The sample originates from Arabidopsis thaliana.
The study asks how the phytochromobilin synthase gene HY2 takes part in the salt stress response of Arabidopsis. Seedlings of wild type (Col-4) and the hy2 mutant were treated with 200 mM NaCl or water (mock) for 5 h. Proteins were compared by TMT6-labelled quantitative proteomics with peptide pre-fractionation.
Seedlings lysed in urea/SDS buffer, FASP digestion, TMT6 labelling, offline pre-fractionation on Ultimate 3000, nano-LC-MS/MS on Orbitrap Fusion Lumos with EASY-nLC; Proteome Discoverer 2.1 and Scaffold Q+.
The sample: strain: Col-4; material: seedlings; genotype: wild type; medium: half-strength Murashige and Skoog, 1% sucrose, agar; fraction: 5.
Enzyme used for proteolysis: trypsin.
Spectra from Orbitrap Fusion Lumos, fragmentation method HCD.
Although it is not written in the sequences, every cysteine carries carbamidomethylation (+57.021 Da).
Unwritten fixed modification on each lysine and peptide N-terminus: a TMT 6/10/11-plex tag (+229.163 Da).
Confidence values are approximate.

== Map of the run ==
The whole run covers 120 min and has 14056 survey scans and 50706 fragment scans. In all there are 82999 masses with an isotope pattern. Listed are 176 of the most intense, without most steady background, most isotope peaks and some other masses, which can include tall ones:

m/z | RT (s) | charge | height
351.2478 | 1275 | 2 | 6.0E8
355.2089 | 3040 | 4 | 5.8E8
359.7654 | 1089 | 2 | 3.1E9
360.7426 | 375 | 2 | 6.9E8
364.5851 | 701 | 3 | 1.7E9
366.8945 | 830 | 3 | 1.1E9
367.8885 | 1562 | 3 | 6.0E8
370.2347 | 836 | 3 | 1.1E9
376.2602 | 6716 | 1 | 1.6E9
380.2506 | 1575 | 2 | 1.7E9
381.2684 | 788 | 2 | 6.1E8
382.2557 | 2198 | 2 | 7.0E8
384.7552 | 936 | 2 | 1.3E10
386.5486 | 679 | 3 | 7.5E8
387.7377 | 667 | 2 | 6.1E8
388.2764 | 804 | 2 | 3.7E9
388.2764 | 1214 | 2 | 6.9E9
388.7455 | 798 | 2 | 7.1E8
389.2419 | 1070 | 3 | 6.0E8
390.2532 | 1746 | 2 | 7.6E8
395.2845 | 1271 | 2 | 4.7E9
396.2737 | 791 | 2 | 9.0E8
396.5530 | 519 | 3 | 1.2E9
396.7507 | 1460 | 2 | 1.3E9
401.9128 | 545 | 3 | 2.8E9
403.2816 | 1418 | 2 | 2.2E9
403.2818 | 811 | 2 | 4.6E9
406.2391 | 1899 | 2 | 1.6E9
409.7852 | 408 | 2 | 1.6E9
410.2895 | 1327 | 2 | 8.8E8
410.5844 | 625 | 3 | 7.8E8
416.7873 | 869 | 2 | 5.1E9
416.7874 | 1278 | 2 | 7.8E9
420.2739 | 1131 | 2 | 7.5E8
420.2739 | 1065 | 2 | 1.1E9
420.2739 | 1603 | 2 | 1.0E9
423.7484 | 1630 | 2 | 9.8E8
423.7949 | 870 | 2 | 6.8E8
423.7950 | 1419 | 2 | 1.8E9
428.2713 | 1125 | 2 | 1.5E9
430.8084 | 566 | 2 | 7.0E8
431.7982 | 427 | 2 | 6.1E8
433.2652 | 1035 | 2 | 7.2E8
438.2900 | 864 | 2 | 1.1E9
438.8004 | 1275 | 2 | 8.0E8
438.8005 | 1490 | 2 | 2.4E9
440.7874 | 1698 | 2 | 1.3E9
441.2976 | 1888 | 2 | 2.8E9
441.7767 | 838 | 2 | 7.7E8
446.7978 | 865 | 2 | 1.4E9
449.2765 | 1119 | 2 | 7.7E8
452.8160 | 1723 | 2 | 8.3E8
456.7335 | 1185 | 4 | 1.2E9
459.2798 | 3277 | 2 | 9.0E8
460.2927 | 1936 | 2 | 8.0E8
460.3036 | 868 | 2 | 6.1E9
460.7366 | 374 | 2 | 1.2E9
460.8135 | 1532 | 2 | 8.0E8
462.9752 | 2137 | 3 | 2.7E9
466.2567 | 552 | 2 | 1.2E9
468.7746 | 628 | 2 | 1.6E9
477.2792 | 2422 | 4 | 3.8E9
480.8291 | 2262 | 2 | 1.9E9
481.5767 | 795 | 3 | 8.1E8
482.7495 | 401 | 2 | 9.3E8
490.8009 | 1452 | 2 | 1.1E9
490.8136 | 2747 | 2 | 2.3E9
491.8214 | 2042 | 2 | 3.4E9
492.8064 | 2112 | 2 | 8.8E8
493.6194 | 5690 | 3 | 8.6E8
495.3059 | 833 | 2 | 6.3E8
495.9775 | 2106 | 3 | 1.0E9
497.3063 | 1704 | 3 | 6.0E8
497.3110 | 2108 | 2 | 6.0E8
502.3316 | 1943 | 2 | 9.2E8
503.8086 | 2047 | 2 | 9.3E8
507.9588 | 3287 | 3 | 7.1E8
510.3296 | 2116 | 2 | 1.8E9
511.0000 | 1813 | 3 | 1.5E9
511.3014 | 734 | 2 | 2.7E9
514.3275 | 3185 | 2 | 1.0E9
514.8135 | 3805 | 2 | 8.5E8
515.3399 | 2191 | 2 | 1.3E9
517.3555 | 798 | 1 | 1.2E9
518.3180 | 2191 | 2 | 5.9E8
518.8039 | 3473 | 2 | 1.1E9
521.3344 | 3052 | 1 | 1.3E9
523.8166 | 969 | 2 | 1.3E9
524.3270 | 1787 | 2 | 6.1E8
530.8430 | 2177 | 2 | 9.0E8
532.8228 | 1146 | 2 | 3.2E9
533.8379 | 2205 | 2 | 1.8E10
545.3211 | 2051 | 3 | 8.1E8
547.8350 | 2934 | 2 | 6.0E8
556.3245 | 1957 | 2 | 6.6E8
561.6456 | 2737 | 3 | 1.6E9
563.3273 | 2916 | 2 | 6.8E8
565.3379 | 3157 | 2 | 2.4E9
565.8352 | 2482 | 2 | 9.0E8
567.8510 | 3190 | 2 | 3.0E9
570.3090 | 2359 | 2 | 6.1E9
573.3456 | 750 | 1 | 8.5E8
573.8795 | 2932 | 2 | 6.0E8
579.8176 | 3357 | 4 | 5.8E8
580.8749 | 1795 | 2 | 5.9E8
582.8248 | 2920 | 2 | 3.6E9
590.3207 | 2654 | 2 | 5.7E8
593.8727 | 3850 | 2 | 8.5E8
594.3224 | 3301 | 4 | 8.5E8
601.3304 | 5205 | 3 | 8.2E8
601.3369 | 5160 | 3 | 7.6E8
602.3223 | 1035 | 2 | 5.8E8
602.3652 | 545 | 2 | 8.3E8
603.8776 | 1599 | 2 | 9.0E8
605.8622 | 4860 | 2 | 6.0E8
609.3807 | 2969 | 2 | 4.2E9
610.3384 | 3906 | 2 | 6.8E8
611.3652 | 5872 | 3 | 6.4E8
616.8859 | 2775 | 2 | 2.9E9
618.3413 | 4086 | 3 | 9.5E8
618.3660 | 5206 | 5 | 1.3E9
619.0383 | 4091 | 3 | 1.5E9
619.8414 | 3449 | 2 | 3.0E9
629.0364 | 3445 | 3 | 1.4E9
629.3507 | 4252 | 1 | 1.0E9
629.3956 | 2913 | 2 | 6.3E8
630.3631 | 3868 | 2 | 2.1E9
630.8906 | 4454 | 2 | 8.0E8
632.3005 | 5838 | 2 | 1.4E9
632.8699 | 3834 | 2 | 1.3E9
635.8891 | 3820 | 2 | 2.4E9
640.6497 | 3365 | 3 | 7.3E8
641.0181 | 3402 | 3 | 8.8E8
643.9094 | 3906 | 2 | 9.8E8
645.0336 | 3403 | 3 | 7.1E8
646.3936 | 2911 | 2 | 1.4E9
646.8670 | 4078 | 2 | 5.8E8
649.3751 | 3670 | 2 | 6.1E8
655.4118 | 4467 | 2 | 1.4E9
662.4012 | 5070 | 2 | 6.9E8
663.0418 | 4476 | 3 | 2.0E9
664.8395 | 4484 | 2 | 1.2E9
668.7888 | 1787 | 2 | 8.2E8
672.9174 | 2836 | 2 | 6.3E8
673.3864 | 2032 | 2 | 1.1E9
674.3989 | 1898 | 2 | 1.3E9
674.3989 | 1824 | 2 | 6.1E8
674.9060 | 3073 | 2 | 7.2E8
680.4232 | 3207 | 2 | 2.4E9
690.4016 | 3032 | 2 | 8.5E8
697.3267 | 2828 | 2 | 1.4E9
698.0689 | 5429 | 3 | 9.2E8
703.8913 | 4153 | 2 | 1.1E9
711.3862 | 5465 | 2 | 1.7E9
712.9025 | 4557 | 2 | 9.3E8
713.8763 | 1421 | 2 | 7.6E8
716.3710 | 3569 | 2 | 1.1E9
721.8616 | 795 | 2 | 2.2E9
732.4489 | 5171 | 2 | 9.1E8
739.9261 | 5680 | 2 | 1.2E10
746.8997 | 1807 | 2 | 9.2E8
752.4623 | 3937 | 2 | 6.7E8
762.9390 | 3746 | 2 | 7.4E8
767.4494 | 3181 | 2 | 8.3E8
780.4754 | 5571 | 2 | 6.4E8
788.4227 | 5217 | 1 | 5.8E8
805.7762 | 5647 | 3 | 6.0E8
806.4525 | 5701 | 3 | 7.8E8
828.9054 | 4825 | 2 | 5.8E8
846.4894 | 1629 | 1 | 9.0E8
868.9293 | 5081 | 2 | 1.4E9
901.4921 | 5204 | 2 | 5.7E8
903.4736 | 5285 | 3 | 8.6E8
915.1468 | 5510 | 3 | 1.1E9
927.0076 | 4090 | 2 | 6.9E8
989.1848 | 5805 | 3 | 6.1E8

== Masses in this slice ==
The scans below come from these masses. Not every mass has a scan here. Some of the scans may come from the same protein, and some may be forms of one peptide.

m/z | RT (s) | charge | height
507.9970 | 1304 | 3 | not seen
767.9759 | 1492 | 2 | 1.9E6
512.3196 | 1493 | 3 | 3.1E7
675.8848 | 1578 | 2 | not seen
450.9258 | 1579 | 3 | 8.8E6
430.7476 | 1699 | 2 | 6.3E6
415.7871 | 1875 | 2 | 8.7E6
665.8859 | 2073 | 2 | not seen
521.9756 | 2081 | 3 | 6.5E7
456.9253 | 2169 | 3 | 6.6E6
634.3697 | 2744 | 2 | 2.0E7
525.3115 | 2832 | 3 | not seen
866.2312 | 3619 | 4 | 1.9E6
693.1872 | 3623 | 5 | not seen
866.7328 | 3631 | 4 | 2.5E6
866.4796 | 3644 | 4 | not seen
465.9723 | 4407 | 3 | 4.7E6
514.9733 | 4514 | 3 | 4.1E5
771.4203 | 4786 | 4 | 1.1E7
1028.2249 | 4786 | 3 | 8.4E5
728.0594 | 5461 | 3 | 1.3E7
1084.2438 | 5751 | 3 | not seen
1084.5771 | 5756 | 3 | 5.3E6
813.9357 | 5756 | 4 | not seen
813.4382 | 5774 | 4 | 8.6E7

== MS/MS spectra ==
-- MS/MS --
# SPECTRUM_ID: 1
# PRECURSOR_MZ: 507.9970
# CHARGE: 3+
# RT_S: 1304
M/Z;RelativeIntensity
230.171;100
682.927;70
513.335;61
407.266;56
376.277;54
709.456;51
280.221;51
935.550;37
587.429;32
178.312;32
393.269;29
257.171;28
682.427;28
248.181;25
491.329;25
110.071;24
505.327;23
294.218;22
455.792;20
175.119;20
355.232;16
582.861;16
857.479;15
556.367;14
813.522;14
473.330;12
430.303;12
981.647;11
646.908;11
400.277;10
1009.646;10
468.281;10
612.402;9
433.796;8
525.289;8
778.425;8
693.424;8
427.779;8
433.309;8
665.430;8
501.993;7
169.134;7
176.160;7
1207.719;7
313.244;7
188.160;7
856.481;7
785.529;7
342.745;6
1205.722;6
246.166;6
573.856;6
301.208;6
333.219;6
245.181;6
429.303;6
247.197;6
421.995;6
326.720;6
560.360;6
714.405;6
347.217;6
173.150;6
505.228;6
Best candidate: KPEPVHK
Match probability: 99%
Peak labels:
m/z 376.28: y1 +K
m/z 513.34: y2 +H
m/z 257.17: y2(2+)
m/z 612.40: y3 +V
m/z 709.46: y4 +P
m/z 355.23: y4(2+)
m/z 935.55: y6 +PE
m/z 468.28: y6(2+)
m/z 587.43: b1 +K
m/z 294.22: b1(2+)
m/z 342.75: b2(2+) +P
m/z 813.52: b3 +E
m/z 407.27: b3(2+)
m/z 455.79: b4(2+) +P
m/z 1009.65: b5 +V
m/z 505.33: b5(2+)
m/z 573.86: b6(2+) +H
m/z 785.53: a3
m/z 981.65: a5
m/z 501.99: p-H2O(3+)
m/z 110.07: imm. H
m/z 230.17: intact tag

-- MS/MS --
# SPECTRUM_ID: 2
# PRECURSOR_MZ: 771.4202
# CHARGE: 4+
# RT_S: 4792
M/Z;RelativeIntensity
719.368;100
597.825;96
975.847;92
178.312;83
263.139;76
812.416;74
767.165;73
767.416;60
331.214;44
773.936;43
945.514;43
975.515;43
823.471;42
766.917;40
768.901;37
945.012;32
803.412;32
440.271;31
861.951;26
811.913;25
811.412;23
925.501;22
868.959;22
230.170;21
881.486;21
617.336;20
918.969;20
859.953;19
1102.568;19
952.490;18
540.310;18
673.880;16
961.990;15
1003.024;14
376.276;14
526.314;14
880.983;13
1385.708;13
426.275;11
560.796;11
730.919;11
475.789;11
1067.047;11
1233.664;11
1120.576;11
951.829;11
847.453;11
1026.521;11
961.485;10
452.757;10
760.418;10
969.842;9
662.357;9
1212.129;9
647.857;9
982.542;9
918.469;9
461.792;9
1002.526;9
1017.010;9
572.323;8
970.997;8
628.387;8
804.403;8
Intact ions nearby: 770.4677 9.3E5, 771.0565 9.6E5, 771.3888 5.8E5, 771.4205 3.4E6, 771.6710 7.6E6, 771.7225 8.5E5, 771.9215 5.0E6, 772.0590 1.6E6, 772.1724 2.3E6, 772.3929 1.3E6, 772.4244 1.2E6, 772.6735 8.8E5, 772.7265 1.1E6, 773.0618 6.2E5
Best candidate: KYEAEDQDVSLLLSEQDREK
Match probability: 99%
Peak labels:
m/z 376.28: y1 +K
m/z 331.21: y3(2+) +RE
m/z 452.76: y5(2+) +QD
m/z 1120.58: y7 +SE
m/z 560.80: y7(2+)
m/z 1233.66: y8 +L
m/z 617.34: y8(2+)
m/z 673.88: y9(2+) +L
m/z 773.94: y11(2+) +SL
m/z 823.47: y12(2+) +V
m/z 880.98: y13(2+) +D
m/z 945.01: y14(2+) +Q
m/z 1002.53: y15(2+) +D
m/z 1067.05: y16(2+) +E
m/z 1102.57: y17(2+) +A
m/z 440.27: b3(2+) +KYE
m/z 475.79: b4(2+) +A
m/z 540.31: b5(2+) +E
m/z 597.83: b6(2+) +D
m/z 719.37: b8(2+) +QD
m/z 768.90: b9(2+) +V
m/z 812.42: b10(2+) +S
m/z 868.96: b11(2+) +L
m/z 925.50: b12(2+) +L
m/z 803.41: b10-H2O(2+)
m/z 859.95: b11-H2O(2+)
m/z 766.92: p-H2O(4+)
m/z 767.17: p-NH3(4+)
m/z 230.17: intact tag
m/z 767.42: p-NH3(4+) isotope
m/z 881.49: y13(2+) isotope
m/z 945.51: y14(2+) isotope
m/z 1003.02: y15(2+) isotope

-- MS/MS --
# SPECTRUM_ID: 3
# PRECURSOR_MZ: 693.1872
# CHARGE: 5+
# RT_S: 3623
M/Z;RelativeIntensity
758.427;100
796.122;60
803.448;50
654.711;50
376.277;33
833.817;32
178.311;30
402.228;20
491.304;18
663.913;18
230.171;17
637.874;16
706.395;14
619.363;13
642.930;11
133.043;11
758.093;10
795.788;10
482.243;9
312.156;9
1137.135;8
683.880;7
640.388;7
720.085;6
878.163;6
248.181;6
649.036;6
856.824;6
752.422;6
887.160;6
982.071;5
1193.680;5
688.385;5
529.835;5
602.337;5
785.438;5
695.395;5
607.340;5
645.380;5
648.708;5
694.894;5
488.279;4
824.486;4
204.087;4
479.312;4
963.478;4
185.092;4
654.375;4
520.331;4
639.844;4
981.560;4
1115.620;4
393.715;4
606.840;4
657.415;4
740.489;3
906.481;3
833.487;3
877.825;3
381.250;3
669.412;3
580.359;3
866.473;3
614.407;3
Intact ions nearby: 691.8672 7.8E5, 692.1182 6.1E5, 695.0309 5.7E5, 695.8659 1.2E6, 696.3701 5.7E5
Best candidate: SSKPVTTDNSEKPVDIICPSQDK
Match probability: 99%
Peak labels:
m/z 376.28: y1 +K
m/z 491.30: y2 +D
m/z 619.36: y3 +Q
m/z 706.40: y4 +S
m/z 803.45: y5 +P
m/z 402.23: y5(2+)
m/z 963.48: y6 +C
m/z 482.24: y6(2+)
m/z 381.25: b3(2+) +SSK
m/z 479.31: b5(2+) +PV
m/z 529.84: b6(2+) +T
m/z 580.36: b7(2+) +T
m/z 637.87: b8(2+) +D
m/z 694.89: b9(2+) +N
m/z 981.56: b12(2+) +SEK
m/z 654.71: b12(3+)
m/z 720.09: b14(3+) +PV
m/z 1137.14: b15(2+) +D
m/z 758.43: b15(3+)
m/z 1193.68: b16(2+) +I
m/z 796.12: b16(3+)
m/z 833.82: b17(3+) +I
m/z 887.16: b18(3+) +C
m/z 602.34: y3-NH3
m/z 688.39: y4-H2O
m/z 785.44: y5-H2O
m/z 393.72: y5-NH3(2+)
m/z 185.09: int. PS
m/z 312.16: int. PVD
m/z 669.41: int. KPVD
m/z 133.04: imm. C(cam)
m/z 230.17: intact tag
m/z 695.40: b9(2+) isotope
m/z 982.07: b12(2+) isotope

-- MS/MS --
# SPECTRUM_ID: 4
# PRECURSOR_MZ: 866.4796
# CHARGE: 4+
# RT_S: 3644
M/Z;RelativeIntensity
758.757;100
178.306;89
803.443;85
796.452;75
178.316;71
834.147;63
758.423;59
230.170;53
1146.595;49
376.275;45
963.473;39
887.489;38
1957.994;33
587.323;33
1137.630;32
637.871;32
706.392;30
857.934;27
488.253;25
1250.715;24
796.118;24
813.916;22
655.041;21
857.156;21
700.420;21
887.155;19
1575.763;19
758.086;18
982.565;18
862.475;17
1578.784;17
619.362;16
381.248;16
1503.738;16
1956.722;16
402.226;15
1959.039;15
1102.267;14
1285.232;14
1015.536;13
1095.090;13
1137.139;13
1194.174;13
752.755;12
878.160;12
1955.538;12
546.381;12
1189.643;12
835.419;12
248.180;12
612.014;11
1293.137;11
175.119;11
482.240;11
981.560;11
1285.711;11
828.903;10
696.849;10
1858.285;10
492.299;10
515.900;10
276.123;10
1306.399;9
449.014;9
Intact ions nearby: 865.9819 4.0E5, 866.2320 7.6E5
Best candidate: SSKPVTTDN(+0.98)SEKPVDIICPSQDK
Match probability: 30%
Next best: SSKPVTTDNSEKPVDIICPSQDK via the M+1 peak, 25%
Peak labels, taking the likeliest candidate:
m/z 376.28: y1 +K
m/z 619.36: y3 +QD
m/z 706.39: y4 +S
m/z 803.44: y5 +P
m/z 402.23: y5(2+)
m/z 963.47: y6 +C
m/z 482.24: y6(2+)
m/z 1189.64: y8 +II
m/z 1095.09: y15(2+)
m/z 381.25: b3(2+) +SSK
m/z 637.87: b8(2+)
m/z 655.04: b12(3+)
m/z 1137.63: b15(2+) +PVD
m/z 758.76: b15(3+)
m/z 1194.17: b16(2+) +I
m/z 796.45: b16(3+)
m/z 1250.72: b17(2+) +I
m/z 834.15: b17(3+)
m/z 887.49: b18(3+) +C
m/z 230.17: intact tag

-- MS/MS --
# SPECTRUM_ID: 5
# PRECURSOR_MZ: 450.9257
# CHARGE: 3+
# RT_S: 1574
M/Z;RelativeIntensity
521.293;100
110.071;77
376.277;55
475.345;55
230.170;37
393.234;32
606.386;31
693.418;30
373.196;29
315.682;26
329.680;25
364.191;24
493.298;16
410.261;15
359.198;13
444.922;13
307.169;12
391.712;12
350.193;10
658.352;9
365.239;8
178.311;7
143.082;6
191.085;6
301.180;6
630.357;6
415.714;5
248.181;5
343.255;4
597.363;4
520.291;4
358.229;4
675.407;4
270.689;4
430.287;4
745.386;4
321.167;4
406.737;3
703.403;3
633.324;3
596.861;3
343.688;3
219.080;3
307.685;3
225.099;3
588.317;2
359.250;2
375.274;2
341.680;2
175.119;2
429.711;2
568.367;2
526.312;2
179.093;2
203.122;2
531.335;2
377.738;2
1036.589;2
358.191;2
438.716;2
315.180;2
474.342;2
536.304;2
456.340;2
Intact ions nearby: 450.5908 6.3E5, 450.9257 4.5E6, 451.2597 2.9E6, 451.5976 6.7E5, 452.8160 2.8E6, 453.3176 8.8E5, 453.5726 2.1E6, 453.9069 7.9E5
Best candidate: YQHSMVK
Match probability: 99%
Peak labels:
m/z 376.28: y1 +K
m/z 475.35: y2 +V
m/z 606.39: y3 +M
m/z 693.42: y4 +S
m/z 393.23: b1 +Y
m/z 521.29: b2 +Q
m/z 658.35: b3 +H
m/z 329.68: b3(2+)
m/z 745.39: b4 +S
m/z 373.20: b4(2+)
m/z 438.72: b5(2+) +M
m/z 359.25: y1-NH3
m/z 675.41: y4-H2O
m/z 406.74: y5-H2O(2+)
m/z 321.17: b3-NH3(2+)
m/z 364.19: b4-H2O(2+)
m/z 429.71: b5-H2O(2+)
m/z 365.24: a1
m/z 493.30: a2
m/z 630.36: a3
m/z 444.92: p-H2O(3+)
m/z 191.09: int. SM-CO
m/z 219.08: int. SM
m/z 225.10: int. HS
m/z 110.07: imm. H
m/z 230.17: intact tag

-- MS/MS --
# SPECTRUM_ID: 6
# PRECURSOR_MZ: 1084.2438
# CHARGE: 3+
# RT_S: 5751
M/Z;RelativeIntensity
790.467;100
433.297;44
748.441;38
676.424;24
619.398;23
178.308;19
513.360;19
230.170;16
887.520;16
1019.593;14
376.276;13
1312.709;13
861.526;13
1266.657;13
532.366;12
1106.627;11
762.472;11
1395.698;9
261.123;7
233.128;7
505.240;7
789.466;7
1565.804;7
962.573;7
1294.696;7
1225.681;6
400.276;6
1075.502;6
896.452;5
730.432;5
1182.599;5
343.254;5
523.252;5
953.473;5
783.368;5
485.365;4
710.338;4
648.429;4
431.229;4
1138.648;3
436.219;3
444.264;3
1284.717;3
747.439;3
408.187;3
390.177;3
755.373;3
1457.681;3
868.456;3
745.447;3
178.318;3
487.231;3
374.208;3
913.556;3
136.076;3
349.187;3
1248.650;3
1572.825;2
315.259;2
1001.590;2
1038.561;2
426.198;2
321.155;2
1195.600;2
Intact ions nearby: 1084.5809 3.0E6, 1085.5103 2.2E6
Best candidate: LGLYNPPPGSSPYLGLECSGTIESVGK
Match probability: 99%
Peak labels:
m/z 376.28: y1 +K
m/z 433.30: y2 +G
m/z 532.37: y3 +V
m/z 619.40: y4 +S
m/z 748.44: y5 +E
m/z 861.53: y6 +I
m/z 962.57: y7 +T
m/z 1019.59: y8 +G
m/z 1106.63: y9 +S
m/z 1266.66: y10 +C
m/z 1395.70: y11 +E
m/z 1565.80: y13 +GL
m/z 1182.60: y21(2+)
m/z 343.25: b1 +L
m/z 400.28: b2 +G
m/z 513.36: b3 +L
m/z 676.42: b4 +Y
m/z 790.47: b5 +N
m/z 887.52: b6 +P
m/z 1138.65: b9 +PPG
m/z 1225.68: b10 +S
m/z 1312.71: b11 +S
m/z 1572.83: b13 +PY
m/z 730.43: y5-H2O
m/z 1001.59: y8-H2O
m/z 1248.65: y10-H2O
m/z 1294.70: b11-H2O
m/z 315.26: a1
m/z 485.37: a3
m/z 648.43: a4
m/z 762.47: a5
m/z 1284.72: a11
m/z 233.13: int. PY-CO
m/z 261.12: int. PY
m/z 349.19: int. PPPG
m/z 374.21: int. PYL
m/z 426.20: int. PPGSS
m/z 431.23: int. PYLG
m/z 436.22: int. PPPGS
m/z 523.25: int. PPPGSS
m/z 136.08: imm. Y
m/z 230.17: intact tag

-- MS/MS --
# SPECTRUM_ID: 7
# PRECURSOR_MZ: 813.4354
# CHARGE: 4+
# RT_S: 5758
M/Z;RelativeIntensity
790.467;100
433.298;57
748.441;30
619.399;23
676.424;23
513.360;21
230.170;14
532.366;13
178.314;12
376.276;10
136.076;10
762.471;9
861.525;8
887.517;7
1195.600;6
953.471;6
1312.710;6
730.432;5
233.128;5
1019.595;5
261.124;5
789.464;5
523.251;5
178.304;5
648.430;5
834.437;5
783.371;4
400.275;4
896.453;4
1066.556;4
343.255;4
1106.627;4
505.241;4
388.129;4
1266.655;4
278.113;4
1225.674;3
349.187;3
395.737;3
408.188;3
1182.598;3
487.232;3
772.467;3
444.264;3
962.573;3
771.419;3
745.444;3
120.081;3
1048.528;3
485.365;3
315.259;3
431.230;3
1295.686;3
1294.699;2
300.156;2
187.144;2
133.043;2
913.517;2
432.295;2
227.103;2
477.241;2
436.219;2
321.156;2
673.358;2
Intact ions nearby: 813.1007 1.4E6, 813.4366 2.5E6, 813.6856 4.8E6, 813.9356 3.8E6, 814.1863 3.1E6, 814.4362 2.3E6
The same neutral mass as scan 6, at another charge and at about the same time. The peaks in common include that scan's y4, y5, y6, y7, y8, y9, y10 and y21(2+).
Best candidate: LGLYNPPPGSSPYLGLECSGTIESVGK
Match probability: 99%
Peak labels:
m/z 376.28: y1 +K
m/z 433.30: y2 +G
m/z 532.37: y3 +V
m/z 619.40: y4 +S
m/z 748.44: y5 +E
m/z 861.53: y6 +I
m/z 962.57: y7 +T
m/z 1019.60: y8 +G
m/z 1106.63: y9 +S
m/z 1266.66: y10 +C
m/z 1182.60: y21(2+)
m/z 343.26: b1 +L
m/z 400.28: b2 +G
m/z 513.36: b3 +L
m/z 676.42: b4 +Y
m/z 790.47: b5 +N
m/z 887.52: b6 +P
m/z 1225.67: b10
m/z 1312.71: b11 +S
m/z 730.43: y5-H2O
m/z 1048.53: y18-NH3(2+)
m/z 1294.70: b11-H2O
m/z 1295.69: b11-NH3
m/z 315.26: a1
m/z 485.37: a3
m/z 648.43: a4
m/z 762.47: a5
m/z 233.13: int. PY-CO
m/z 261.12: int. PY
m/z 278.11: int. YN
m/z 300.16: int. GLE
m/z 349.19: int. PPPG
m/z 431.23: int. PYLG
m/z 436.22: int. PPPGS
m/z 523.25: int. PPPGSS
m/z 673.36: int. PYLGLE
m/z 133.04: imm. C(cam)
m/z 136.08: imm. Y
m/z 230.17: intact tag

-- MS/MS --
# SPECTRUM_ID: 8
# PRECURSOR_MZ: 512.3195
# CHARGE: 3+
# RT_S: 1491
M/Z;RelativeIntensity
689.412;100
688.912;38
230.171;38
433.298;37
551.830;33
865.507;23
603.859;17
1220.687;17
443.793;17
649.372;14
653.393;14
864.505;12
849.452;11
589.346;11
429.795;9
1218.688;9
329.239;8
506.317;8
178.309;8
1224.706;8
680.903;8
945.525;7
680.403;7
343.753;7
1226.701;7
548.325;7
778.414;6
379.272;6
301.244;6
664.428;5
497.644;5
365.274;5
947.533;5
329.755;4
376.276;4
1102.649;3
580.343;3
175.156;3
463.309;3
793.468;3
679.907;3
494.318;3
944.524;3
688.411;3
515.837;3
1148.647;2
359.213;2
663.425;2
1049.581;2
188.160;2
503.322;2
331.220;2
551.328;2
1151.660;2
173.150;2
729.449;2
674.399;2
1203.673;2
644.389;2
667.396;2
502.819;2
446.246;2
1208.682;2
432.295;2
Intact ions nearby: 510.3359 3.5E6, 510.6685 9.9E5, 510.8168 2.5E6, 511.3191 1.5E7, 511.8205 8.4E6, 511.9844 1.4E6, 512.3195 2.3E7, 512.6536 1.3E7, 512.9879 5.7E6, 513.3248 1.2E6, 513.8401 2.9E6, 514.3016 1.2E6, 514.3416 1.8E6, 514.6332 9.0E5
Best candidate: VKAETDGK
Match probability: 99%
Peak labels:
m/z 376.28: y1 +K
m/z 433.30: y2 +G
m/z 548.33: y3 +D
m/z 649.37: y4 +T
m/z 778.41: y5 +E
m/z 849.45: y6 +A
m/z 603.86: y7(2+) +K
m/z 329.24: b1 +V
m/z 343.75: b2(2+) +K
m/z 379.27: b3(2+) +A
m/z 443.79: b4(2+) +E
m/z 494.32: b5(2+) +T
m/z 1102.65: b6 +D
m/z 551.83: b6(2+)
m/z 580.34: b7(2+) +G
m/z 301.24: a1
m/z 506.32: p-H2O(3+)
m/z 230.17: intact tag

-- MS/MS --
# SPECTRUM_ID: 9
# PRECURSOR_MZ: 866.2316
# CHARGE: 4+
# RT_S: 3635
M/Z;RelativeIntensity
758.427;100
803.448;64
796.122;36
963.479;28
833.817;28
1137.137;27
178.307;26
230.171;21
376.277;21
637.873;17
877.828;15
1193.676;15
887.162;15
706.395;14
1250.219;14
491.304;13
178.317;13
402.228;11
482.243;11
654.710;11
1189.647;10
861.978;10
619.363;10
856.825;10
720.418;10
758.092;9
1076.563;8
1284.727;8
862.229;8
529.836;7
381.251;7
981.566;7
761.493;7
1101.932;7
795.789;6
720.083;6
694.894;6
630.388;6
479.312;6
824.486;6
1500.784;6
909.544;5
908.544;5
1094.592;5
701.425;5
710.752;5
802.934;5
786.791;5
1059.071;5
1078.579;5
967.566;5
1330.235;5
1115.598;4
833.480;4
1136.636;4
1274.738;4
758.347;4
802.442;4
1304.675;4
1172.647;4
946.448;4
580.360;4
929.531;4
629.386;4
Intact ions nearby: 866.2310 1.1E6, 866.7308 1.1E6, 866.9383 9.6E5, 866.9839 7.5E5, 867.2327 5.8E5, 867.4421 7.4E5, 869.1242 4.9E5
The same neutral mass as scan 3, in a different charge state and at about the same time. Recurring here: that scan's y1, y2, y3, y4, y5, y5(2+), y6 and y6(2+).
Best candidate: SSKPVTTDNSEKPVDIICPSQDK
Match probability: 99%
Peak labels:
m/z 376.28: y1 +K
m/z 491.30: y2 +D
m/z 619.36: y3 +Q
m/z 706.40: y4 +S
m/z 803.45: y5 +P
m/z 402.23: y5(2+)
m/z 963.48: y6 +C
m/z 482.24: y6(2+)
m/z 1076.56: y7 +I
m/z 1189.65: y8 +I
m/z 1304.68: y9 +D
m/z 1500.78: y11 +PV
m/z 929.53: y12(2+) +K
m/z 1094.59: y15(2+) +NSE
m/z 761.49: b3 +SSK
m/z 381.25: b3(2+)
m/z 479.31: b5(2+) +PV
m/z 529.84: b6(2+) +T
m/z 580.36: b7(2+) +T
m/z 1274.74: b8 +D
m/z 637.87: b8(2+)
m/z 694.89: b9(2+) +N
m/z 802.93: b11(2+) +SE
m/z 981.57: b12(2+) +K
m/z 654.71: b12(3+)
m/z 720.08: b14(3+) +PV
m/z 1137.14: b15(2+) +D
m/z 758.43: b15(3+)
m/z 1193.68: b16(2+) +I
m/z 796.12: b16(3+)
m/z 1250.22: b17(2+) +I
m/z 833.82: b17(3+)
m/z 1330.24: b18(2+) +C
m/z 887.16: b18(3+)
m/z 946.45: y6-NH3
m/z 861.98: p-NH3(4+)
m/z 230.17: intact tag
m/z 720.42: b14(3+) isotope
m/z 862.23: p-NH3(4+) isotope

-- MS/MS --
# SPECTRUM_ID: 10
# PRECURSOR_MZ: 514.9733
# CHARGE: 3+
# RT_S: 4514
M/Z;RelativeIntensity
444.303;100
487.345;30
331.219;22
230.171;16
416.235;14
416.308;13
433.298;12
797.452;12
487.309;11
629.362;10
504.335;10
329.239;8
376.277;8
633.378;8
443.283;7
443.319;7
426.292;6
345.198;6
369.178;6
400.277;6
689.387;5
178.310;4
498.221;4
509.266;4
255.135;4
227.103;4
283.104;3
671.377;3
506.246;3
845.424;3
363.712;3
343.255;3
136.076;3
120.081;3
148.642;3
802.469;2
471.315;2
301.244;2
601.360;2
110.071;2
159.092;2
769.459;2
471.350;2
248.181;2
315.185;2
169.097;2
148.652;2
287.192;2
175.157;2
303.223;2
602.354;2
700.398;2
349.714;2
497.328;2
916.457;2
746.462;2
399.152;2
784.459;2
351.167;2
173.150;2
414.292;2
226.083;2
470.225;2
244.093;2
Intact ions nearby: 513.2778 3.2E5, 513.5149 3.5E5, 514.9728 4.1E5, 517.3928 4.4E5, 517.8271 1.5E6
Best candidate: NVWPAIEAGK
Match probability: 95%
Peak labels:
m/z 376.28: y1 +K
m/z 433.30: y2 +G
m/z 504.34: y3 +A
m/z 633.38: y4 +E
m/z 746.46: y5 +I
m/z 443.28: b2 +NV
m/z 629.36: b3 +W
m/z 797.45: b5 +PA
m/z 487.31: y3-NH3
m/z 769.46: a5
m/z 159.09: imm. W
m/z 230.17: intact tag

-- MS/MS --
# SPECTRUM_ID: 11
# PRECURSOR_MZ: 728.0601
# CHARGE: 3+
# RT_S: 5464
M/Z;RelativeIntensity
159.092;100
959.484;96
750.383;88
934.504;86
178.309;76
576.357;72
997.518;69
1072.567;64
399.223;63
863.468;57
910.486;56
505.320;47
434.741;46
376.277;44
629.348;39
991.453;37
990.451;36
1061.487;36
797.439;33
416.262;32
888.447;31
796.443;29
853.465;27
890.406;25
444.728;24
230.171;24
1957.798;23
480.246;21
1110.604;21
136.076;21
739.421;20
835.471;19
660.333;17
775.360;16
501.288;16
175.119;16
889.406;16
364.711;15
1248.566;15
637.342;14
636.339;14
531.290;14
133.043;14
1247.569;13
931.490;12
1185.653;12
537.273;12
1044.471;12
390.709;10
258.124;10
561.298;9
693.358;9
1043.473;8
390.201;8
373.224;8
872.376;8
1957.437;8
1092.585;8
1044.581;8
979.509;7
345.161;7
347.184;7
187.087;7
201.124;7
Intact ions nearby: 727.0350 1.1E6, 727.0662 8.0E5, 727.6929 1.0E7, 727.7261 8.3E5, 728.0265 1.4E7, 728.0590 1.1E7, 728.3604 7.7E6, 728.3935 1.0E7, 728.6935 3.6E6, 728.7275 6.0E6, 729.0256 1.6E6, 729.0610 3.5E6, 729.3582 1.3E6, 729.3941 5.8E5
Best candidate: VGDQVCALLSGGGYAEK
Match probability: 99%
Peak labels:
m/z 376.28: y1 +K
m/z 505.32: y2 +E
m/z 576.36: y3 +A
m/z 739.42: y4 +Y
m/z 796.44: y5 +G
m/z 853.47: y6 +G
m/z 910.49: y7 +G
m/z 997.52: y8 +S
m/z 1110.60: y9 +L
m/z 561.30: y14(3+)
m/z 501.29: b3 +VGD
m/z 629.35: b4 +Q
m/z 888.45: b6 +VC
m/z 959.48: b7 +A
m/z 1072.57: b8 +L
m/z 1185.65: b9 +L
m/z 979.51: y8-H2O
m/z 1092.59: y9-H2O
m/z 931.49: a7
m/z 1044.58: a8
m/z 345.16: int. CAL
m/z 133.04: imm. C(cam)
m/z 136.08: imm. Y
m/z 230.17: intact tag
Further peaks fit a co-eluting peptide: CFVGGLAWATNDEDLQR, charge 3, m/z 727.69; its peaks: y1 175.12, y3 416.26, y4 531.29, b2 537.27, b3 636.34, y5 660.33, b4 693.36, b5 750.38, y6 775.36, b6 863.47, y7 889.41, b7 934.50, y8 990.45, y9 1061.49, y10 1247.57

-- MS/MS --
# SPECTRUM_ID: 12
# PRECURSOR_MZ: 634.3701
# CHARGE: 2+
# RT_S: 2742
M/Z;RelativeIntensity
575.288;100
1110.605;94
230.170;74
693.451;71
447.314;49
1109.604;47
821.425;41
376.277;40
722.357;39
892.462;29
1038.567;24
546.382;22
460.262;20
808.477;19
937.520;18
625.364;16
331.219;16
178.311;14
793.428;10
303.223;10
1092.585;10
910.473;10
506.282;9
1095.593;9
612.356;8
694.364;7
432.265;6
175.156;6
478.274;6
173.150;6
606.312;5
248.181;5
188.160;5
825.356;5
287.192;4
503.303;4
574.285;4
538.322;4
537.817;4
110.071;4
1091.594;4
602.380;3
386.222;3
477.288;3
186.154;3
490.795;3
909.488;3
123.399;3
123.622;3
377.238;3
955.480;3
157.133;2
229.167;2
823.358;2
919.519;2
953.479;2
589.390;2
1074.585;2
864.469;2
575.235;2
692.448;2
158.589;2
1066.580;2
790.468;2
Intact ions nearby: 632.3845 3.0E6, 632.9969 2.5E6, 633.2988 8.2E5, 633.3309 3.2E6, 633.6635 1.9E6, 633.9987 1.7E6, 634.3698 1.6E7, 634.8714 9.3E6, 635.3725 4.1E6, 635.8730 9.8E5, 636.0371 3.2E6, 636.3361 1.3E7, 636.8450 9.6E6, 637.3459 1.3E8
Best candidate: TEDFVAK
Match probability: 99%
Peak labels:
m/z 376.28: y1 +K
m/z 447.31: y2 +A
m/z 546.38: y3 +V
m/z 693.45: y4 +F
m/z 808.48: y5 +D
m/z 937.52: y6 +E
m/z 331.22: b1 +T
m/z 460.26: b2 +E
m/z 575.29: b3 +D
m/z 722.36: b4 +F
m/z 821.43: b5 +V
m/z 892.46: b6 +A
m/z 790.47: y5-H2O
m/z 303.22: a1
m/z 432.27: a2
m/z 694.36: a4
m/z 793.43: a5
m/z 864.47: a6
m/z 625.36: p-H2O(2+)
m/z 230.17: intact tag

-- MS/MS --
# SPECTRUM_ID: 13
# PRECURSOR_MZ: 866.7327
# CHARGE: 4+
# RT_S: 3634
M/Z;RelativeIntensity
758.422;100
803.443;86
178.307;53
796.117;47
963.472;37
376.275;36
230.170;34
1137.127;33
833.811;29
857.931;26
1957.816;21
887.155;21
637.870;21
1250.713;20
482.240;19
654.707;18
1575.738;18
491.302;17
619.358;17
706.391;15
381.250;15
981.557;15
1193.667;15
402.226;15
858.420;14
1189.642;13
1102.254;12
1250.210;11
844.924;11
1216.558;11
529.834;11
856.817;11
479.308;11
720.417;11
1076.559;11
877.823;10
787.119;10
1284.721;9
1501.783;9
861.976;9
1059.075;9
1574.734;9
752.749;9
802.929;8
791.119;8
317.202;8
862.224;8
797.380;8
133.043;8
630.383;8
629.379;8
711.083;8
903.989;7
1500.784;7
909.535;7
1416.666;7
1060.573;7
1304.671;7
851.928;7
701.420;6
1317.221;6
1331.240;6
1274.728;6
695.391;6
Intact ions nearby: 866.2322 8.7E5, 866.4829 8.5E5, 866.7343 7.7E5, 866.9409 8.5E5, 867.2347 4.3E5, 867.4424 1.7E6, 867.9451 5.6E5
Best candidate: SSKPVTTDNSEKPVDIICPSQDK via the M+2 peak
Match probability: 99%
Peak labels:
m/z 376.28: y1 +K
m/z 491.30: y2 +D
m/z 619.36: y3 +Q
m/z 706.39: y4 +S
m/z 803.44: y5 +P
m/z 402.23: y5(2+)
m/z 963.47: y6 +C
m/z 482.24: y6(2+)
m/z 1076.56: y7 +I
m/z 1189.64: y8 +I
m/z 1304.67: y9 +D
m/z 1500.78: y11 +PV
m/z 317.20: b1 +S
m/z 381.25: b3(2+) +SK
m/z 479.31: b5(2+) +PV
m/z 529.83: b6(2+) +T
m/z 1274.73: b8 +TD
m/z 637.87: b8(2+)
m/z 802.93: b11(2+) +NSE
m/z 981.56: b12(2+) +K
m/z 654.71: b12(3+)
m/z 1137.13: b15(2+) +PVD
m/z 758.42: b15(3+)
m/z 1193.67: b16(2+) +I
m/z 796.12: b16(3+)
m/z 1250.21: b17(2+) +I
m/z 833.81: b17(3+)
m/z 887.16: b18(3+) +C
m/z 861.98: p-NH3(4+)
m/z 133.04: imm. C(cam)
m/z 230.17: intact tag
m/z 862.22: p-NH3(4+) isotope
m/z 1250.71: b17(2+) isotope
m/z 1501.78: y11 isotope

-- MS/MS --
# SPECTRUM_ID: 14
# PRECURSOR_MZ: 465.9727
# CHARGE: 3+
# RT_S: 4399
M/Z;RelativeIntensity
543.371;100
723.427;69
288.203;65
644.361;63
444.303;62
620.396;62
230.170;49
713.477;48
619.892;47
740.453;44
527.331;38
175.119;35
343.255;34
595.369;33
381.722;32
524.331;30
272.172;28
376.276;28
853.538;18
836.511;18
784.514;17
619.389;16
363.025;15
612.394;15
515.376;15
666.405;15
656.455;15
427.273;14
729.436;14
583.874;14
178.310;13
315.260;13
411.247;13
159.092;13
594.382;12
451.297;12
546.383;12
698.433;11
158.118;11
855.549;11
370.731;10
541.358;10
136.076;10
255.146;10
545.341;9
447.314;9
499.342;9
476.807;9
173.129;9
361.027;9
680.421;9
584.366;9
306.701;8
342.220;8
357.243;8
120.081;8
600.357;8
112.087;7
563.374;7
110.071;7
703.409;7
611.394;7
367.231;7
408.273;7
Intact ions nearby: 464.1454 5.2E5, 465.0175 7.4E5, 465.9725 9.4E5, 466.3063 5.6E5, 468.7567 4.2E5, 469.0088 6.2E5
Best candidate: LTVLGAALRPR
Match probability: 99%
Peak labels:
m/z 175.12: y1 +R
m/z 272.17: y2 +P
m/z 541.36: y4 +LR
m/z 612.39: y5 +A
m/z 306.70: y5(2+)
m/z 342.22: y6(2+) +A
m/z 740.45: y7 +G
m/z 370.73: y7(2+)
m/z 853.54: y8 +L
m/z 427.27: y8(2+)
m/z 476.81: y9(2+) +V
m/z 527.33: y10(2+) +T
m/z 343.26: b1 +L
m/z 444.30: b2 +T
m/z 543.37: b3 +V
m/z 656.46: b4 +L
m/z 713.48: b5 +G
m/z 784.51: b6 +A
m/z 855.55: b7 +A
m/z 611.39: b10(2+) +LRP
m/z 255.15: y2-NH3
m/z 411.25: y3-NH3
m/z 524.33: y4-NH3
m/z 595.37: y5-NH3
m/z 666.41: y6-NH3
m/z 723.43: y7-NH3
m/z 836.51: y8-NH3
m/z 315.26: a1
m/z 515.38: a3
m/z 112.09: imm. R-NH3
m/z 230.17: intact tag

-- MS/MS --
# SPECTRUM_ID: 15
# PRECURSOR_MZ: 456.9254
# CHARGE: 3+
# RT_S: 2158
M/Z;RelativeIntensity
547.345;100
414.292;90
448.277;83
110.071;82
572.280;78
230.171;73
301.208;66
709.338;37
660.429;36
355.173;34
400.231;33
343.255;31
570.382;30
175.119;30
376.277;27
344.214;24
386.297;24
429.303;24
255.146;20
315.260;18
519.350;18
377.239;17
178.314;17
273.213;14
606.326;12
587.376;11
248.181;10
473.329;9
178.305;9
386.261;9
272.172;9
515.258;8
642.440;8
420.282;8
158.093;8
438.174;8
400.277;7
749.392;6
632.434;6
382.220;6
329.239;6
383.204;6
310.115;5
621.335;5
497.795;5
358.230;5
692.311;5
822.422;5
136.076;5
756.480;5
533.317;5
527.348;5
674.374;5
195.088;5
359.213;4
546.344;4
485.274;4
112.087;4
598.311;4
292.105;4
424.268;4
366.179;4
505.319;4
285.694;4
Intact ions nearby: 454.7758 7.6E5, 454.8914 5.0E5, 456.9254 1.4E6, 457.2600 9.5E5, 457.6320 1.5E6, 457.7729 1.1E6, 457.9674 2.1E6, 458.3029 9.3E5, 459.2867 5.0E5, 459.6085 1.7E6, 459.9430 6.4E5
Best candidate: FAVIHGDQPR
Match probability: 99%
Peak labels:
m/z 175.12: y1 +R
m/z 272.17: y2 +P
m/z 400.23: y3 +Q
m/z 515.26: y4 +D
m/z 572.28: y5 +G
m/z 709.34: y6 +H
m/z 355.17: y6(2+)
m/z 822.42: y7 +I
m/z 377.24: b1 +F
m/z 448.28: b2 +A
m/z 547.35: b3 +V
m/z 660.43: b4 +I
m/z 485.27: b7(2+) +HGD
m/z 158.09: y1-NH3
m/z 255.15: y2-NH3
m/z 382.22: y3-H2O
m/z 383.20: y3-NH3
m/z 692.31: y6-NH3
m/z 420.28: a2
m/z 519.35: a3
m/z 632.43: a4
m/z 195.09: int. HG
m/z 310.12: int. HGD
m/z 438.17: int. HGDQ
m/z 110.07: imm. H
m/z 112.09: imm. R-NH3
m/z 230.17: intact tag

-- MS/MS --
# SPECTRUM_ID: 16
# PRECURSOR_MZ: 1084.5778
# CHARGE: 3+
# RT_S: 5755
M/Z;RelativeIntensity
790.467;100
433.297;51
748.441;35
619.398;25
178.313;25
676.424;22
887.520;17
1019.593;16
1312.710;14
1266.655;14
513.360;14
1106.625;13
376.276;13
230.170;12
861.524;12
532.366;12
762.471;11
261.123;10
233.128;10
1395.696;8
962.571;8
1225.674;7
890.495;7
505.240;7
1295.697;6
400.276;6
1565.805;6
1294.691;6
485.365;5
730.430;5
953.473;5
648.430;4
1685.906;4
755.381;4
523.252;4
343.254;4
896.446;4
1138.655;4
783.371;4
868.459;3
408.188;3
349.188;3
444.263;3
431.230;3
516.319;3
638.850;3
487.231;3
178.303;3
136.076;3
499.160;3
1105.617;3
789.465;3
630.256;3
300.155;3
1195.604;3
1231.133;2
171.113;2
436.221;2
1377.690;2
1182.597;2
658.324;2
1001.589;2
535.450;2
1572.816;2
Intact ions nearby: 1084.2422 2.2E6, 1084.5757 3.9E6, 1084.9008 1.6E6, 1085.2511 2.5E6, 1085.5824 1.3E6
Best candidate: LGLYNPPPGSSPYLGLECSGTIESVGK via the M+1 peak
Match probability: 99%
Peak labels:
m/z 376.28: y1 +K
m/z 433.30: y2 +G
m/z 532.37: y3 +V
m/z 619.40: y4 +S
m/z 748.44: y5 +E
m/z 861.52: y6 +I
m/z 962.57: y7 +T
m/z 1019.59: y8 +G
m/z 1106.63: y9 +S
m/z 1266.66: y10 +C
m/z 1395.70: y11 +E
m/z 1565.81: y13 +GL
m/z 1182.60: y21(2+)
m/z 1231.13: y22(2+) +P
m/z 343.25: b1 +L
m/z 400.28: b2 +G
m/z 513.36: b3 +L
m/z 676.42: b4 +Y
m/z 790.47: b5 +N
m/z 887.52: b6 +P
m/z 1138.66: b9 +PPG
m/z 1225.67: b10 +S
m/z 1312.71: b11 +S
m/z 1572.82: b13 +PY
m/z 1685.91: b14 +L
m/z 730.43: y5-H2O
m/z 1001.59: y8-H2O
m/z 1377.69: y11-H2O
m/z 1294.69: b11-H2O
m/z 485.37: a3
m/z 648.43: a4
m/z 762.47: a5
m/z 171.11: int. GL
m/z 233.13: int. PY-CO
m/z 261.12: int. PY
m/z 300.16: int. GLE
m/z 349.19: int. PPPG
m/z 431.23: int. PYLG
m/z 436.22: int. PPPGS
m/z 523.25: int. PPPGSS
m/z 136.08: imm. Y
m/z 230.17: intact tag
m/z 1295.70: b11-H2O isotope

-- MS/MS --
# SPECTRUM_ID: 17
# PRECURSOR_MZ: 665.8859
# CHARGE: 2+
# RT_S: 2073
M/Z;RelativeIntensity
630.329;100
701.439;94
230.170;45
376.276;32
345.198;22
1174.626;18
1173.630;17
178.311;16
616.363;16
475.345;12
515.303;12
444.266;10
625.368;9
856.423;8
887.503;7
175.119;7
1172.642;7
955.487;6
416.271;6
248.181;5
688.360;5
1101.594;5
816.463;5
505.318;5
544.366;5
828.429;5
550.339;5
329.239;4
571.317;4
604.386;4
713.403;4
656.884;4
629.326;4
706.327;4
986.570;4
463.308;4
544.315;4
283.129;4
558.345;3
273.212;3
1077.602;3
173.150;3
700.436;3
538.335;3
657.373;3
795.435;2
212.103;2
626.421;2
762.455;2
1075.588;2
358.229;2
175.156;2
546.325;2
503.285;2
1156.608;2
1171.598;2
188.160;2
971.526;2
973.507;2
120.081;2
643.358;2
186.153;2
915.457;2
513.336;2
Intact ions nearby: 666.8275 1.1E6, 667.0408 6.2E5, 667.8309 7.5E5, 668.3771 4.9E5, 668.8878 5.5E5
Best candidate: DVADPEVK
Match probability: 99%
Peak labels:
m/z 376.28: y1 +K
m/z 475.35: y2 +V
m/z 604.39: y3 +E
m/z 701.44: y4 +P
m/z 816.46: y5 +D
m/z 887.50: y6 +A
m/z 986.57: y7 +V
m/z 345.20: b1 +D
m/z 444.27: b2 +V
m/z 515.30: b3 +A
m/z 630.33: b4 +D
m/z 856.42: b6 +PE
m/z 955.49: b7 +V
m/z 416.27: a2
m/z 828.43: a6
m/z 656.88: p-H2O(2+)
m/z 657.37: p-NH3(2+)
m/z 230.17: intact tag

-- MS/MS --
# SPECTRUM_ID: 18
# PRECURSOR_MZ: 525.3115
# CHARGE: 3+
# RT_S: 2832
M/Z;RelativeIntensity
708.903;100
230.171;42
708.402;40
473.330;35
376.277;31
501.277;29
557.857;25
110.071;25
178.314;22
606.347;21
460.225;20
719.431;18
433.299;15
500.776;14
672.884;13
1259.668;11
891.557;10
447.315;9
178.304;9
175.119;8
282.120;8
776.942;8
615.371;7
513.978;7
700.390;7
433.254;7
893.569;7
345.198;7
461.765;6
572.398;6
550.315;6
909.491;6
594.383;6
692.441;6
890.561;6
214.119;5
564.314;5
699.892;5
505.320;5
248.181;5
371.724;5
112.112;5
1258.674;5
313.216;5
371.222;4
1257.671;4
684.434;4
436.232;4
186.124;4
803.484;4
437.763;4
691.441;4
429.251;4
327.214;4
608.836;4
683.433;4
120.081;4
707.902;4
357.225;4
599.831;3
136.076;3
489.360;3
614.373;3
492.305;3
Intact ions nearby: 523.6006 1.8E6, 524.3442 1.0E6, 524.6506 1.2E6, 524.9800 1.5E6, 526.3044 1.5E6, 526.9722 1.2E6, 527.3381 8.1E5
Best candidate: DDKYFAK
Match probability: 99%
Peak labels:
m/z 376.28: y1 +K
m/z 447.32: y2 +A
m/z 594.38: y3 +F
m/z 557.86: y5(2+) +KY
m/z 615.37: y6(2+) +D
m/z 345.20: b1 +D
m/z 460.23: b2 +D
m/z 564.31: b5(2+) +KYF
m/z 599.83: b6(2+) +A
m/z 120.08: imm. F
m/z 136.08: imm. Y
m/z 230.17: intact tag

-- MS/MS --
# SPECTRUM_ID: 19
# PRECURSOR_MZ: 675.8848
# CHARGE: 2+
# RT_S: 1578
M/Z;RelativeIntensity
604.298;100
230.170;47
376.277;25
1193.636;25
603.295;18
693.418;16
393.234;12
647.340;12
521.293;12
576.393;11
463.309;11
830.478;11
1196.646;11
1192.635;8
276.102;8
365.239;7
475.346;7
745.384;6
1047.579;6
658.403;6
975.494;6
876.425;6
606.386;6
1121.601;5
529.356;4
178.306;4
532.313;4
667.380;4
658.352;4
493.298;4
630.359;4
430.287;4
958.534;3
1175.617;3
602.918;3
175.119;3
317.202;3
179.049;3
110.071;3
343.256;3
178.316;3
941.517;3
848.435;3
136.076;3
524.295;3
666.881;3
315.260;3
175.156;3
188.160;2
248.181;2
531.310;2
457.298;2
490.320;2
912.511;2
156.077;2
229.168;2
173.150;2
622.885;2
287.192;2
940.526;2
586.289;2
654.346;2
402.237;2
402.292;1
The same neutral mass as scan 5, at another charge and at about the same time. Recurring here: scan 5's b1, b2, b3, b4, y1, y2, y3 and y4.
Best candidate: YQHSMVK
Match probability: 99%
Peak labels:
m/z 376.28: y1 +K
m/z 475.35: y2 +V
m/z 606.39: y3 +M
m/z 693.42: y4 +S
m/z 830.48: y5 +H
m/z 958.53: y6 +Q
m/z 393.23: b1 +Y
m/z 521.29: b2 +Q
m/z 658.35: b3 +H
m/z 745.38: b4 +S
m/z 876.43: b5 +M
m/z 975.49: b6 +V
m/z 940.53: y6-H2O
m/z 941.52: y6-NH3
m/z 365.24: a1
m/z 493.30: a2
m/z 630.36: a3
m/z 848.44: a5
m/z 666.88: p-H2O(2+)
m/z 110.07: imm. H
m/z 136.08: imm. Y
m/z 230.17: intact tag

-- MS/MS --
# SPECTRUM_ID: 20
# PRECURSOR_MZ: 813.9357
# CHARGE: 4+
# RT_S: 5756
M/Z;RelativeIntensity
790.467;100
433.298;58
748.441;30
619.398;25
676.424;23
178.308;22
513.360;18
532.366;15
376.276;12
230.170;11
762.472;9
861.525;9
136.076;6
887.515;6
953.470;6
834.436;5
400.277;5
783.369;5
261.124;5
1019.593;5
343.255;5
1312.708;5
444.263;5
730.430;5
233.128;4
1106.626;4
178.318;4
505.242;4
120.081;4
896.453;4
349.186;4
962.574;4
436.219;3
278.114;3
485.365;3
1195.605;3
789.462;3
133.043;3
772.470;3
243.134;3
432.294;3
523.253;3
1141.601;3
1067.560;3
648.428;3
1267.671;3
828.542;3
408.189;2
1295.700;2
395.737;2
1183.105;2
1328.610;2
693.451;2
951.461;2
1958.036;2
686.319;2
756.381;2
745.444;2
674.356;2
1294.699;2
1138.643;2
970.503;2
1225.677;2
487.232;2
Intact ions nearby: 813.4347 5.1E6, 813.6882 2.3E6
Best candidate: LGLYNPPPGSSPYLGLECSGTIESVGK via the M+2 peak
Match probability: 99%
Peak labels:
m/z 376.28: y1 +K
m/z 433.30: y2 +G
m/z 532.37: y3 +V
m/z 619.40: y4 +S
m/z 748.44: y5 +E
m/z 861.53: y6 +I
m/z 962.57: y7 +T
m/z 1019.59: y8 +G
m/z 1106.63: y9 +S
m/z 343.26: b1 +L
m/z 400.28: b2 +G
m/z 513.36: b3 +L
m/z 676.42: b4 +Y
m/z 790.47: b5 +N
m/z 887.52: b6 +P
m/z 1138.64: b9 +PPG
m/z 1225.68: b10 +S
m/z 1312.71: b11 +S
m/z 730.43: y5-H2O
m/z 1294.70: b11-H2O
m/z 485.37: a3
m/z 648.43: a4
m/z 762.47: a5
m/z 233.13: int. PY-CO
m/z 243.13: int. LE
m/z 261.12: int. PY
m/z 278.11: int. YN
m/z 349.19: int. PPPG
m/z 436.22: int. PPPGS
m/z 523.25: int. PPPGSS
m/z 133.04: imm. C(cam)
m/z 136.08: imm. Y
m/z 230.17: intact tag
m/z 1295.70: b11-H2O isotope

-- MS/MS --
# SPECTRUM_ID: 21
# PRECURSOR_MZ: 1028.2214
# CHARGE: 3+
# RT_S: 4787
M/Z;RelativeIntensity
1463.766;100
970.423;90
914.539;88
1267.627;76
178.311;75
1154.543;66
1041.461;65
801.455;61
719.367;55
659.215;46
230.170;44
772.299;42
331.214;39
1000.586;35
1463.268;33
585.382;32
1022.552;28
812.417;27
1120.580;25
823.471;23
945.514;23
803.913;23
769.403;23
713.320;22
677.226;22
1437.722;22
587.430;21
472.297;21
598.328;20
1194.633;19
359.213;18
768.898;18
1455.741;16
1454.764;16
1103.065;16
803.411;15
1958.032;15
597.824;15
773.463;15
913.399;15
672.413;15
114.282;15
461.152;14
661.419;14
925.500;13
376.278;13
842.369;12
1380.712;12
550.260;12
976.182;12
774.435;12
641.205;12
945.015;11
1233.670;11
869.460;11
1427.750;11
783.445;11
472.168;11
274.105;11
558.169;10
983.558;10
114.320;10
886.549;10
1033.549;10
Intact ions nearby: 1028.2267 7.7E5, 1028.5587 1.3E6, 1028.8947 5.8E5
The same neutral mass as scan 2, in a different charge state and at about the same time. Recurring here: scan 2's b10(2+), b12(2+), y1, y3(2+), y7, y8, y12(2+) and y14(2+).
Best candidate: KYEAEDQDVSLLLSEQDREK
Match probability: 99%
Peak labels:
m/z 376.28: y1 +K
m/z 661.42: y3 +RE
m/z 331.21: y3(2+)
m/z 1033.55: y6 +EQD
m/z 1120.58: y7 +S
m/z 1233.67: y8 +L
m/z 823.47: y12(2+)
m/z 945.02: y14(2+) +QD
m/z 587.43: b1 +K
m/z 1194.63: b6
m/z 597.82: b6(2+)
m/z 1437.72: b8 +QD
m/z 719.37: b8(2+)
m/z 768.90: b9(2+) +V
m/z 812.42: b10(2+) +S
m/z 925.50: b12(2+) +LL
m/z 803.41: b10-H2O(2+)
m/z 803.91: b10-NH3(2+)
m/z 1022.55: p-NH3(3+)
m/z 230.17: intact tag
m/z 598.33: b6(2+) isotope
m/z 769.40: b9(2+) isotope
m/z 945.51: y14(2+) isotope

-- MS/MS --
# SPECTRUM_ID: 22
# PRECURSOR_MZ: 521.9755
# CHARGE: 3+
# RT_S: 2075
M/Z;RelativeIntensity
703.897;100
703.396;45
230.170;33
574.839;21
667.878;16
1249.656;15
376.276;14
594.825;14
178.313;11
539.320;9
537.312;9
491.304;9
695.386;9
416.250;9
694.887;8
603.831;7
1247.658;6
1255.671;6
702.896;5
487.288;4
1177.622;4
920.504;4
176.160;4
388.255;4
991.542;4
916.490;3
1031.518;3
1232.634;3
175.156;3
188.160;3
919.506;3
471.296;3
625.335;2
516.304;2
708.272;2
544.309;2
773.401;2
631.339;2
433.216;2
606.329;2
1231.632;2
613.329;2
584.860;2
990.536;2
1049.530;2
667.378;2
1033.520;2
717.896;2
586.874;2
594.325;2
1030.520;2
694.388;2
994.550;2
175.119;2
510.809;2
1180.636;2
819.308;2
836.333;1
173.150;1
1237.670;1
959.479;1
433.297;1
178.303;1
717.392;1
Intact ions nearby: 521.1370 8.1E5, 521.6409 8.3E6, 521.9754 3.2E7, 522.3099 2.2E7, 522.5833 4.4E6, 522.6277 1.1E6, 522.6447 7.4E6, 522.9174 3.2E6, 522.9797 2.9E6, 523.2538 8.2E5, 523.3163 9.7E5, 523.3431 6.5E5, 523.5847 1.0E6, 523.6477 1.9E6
Best candidate: WAGGKDDK
Match probability: 99%
Peak labels:
m/z 376.28: y1 +K
m/z 491.30: y2 +D
m/z 606.33: y3 +D
m/z 510.81: y5(2+) +GK
m/z 539.32: y6(2+) +G
m/z 574.84: y7(2+) +A
m/z 416.25: b1 +W
m/z 487.29: b2 +A
m/z 544.31: b3 +G
m/z 537.31: b6(2+) +GKD
m/z 594.83: b7(2+) +D
m/z 388.26: a1
m/z 516.30: p-NH3(3+)
m/z 230.17: intact tag

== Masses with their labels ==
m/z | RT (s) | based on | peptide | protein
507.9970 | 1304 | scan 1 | KPEPVHK | a variant or close relative of TIF3B1
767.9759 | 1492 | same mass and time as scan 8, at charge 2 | VKAETDGK | Enoyl reductase (ER) domain-containing protein (A0A178V300)
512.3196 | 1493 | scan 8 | VKAETDGK | Enoyl reductase (ER) domain-containing protein (A0A178V300)
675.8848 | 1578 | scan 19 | YQHSMVK | TIF3B1
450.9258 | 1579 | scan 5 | YQHSMVK | TIF3B1
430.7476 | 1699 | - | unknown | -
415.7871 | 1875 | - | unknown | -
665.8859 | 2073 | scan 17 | DVADPEVK | Enoyl reductase (ER) domain-containing protein (A0A178V300)
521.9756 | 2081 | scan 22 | WAGGKDDK | TIF3B1
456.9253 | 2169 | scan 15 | FAVIHGDQPR | TIF3B1
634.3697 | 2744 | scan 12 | TEDFVAK | Enoyl reductase (ER) domain-containing protein (A0A178V300)
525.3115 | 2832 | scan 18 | DDKYFAK | TIF3B1
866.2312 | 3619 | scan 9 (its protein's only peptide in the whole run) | SSKPVTTDNSEKPVDIICPSQDK | SWI3D (rests on one peptide)
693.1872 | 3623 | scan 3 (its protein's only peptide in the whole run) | SSKPVTTDNSEKPVDIICPSQDK | SWI3D (rests on one peptide)
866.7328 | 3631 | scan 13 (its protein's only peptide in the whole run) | SSKPVTTDNSEKPVDIICPSQDK via the M+2 peak | SWI3D (rests on one peptide)
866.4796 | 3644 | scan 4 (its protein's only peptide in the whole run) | SSKPVTTDN(+0.98)SEKPVDIICPSQDK (only a guess) | SWI3D, if the peptide is right (rests on one peptide)
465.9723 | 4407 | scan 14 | LTVLGAALRPR | Enoyl reductase (ER) domain-containing protein (A0A178V300)
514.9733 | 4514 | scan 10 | NVWPAIEAGK | Enoyl reductase (ER) domain-containing protein (A0A178V300)
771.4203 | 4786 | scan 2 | KYEAEDQDVSLLLSEQDREK | TIF3B1
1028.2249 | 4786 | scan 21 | KYEAEDQDVSLLLSEQDREK | TIF3B1
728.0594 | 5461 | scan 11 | VGDQVCALLSGGGYAEK | Enoyl reductase (ER) domain-containing protein (A0A178V300)
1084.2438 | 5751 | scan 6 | LGLYNPPPGSSPYLGLECSGTIESVGK | Enoyl reductase (ER) domain-containing protein (A0A178V300)
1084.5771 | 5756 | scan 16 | LGLYNPPPGSSPYLGLECSGTIESVGK via the M+1 peak | Enoyl reductase (ER) domain-containing protein (A0A178V300)
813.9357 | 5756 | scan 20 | LGLYNPPPGSSPYLGLECSGTIESVGK via the M+2 peak | Enoyl reductase (ER) domain-containing protein (A0A178V300)
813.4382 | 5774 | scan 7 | LGLYNPPPGSSPYLGLECSGTIESVGK | Enoyl reductase (ER) domain-containing protein (A0A178V300)

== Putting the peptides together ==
- Scans 1, 2, 5, 15, 18, 19, 21 and 22: 6 peptides of Eukaryotic translation initiation factor 3 subunit B (TIF3B1, Q9C5Z1) or of its close relatives.
- Scans 6, 7, 8, 10, 11, 12, 14, 16, 17 and 20: 7 peptides of Enoyl reductase (ER) domain-containing protein (At4g21580, A0A178V300). These scans cover residues 19-26, 48-74, 81-97, 193-207, 257-267 and 282-291 of its 325 residues.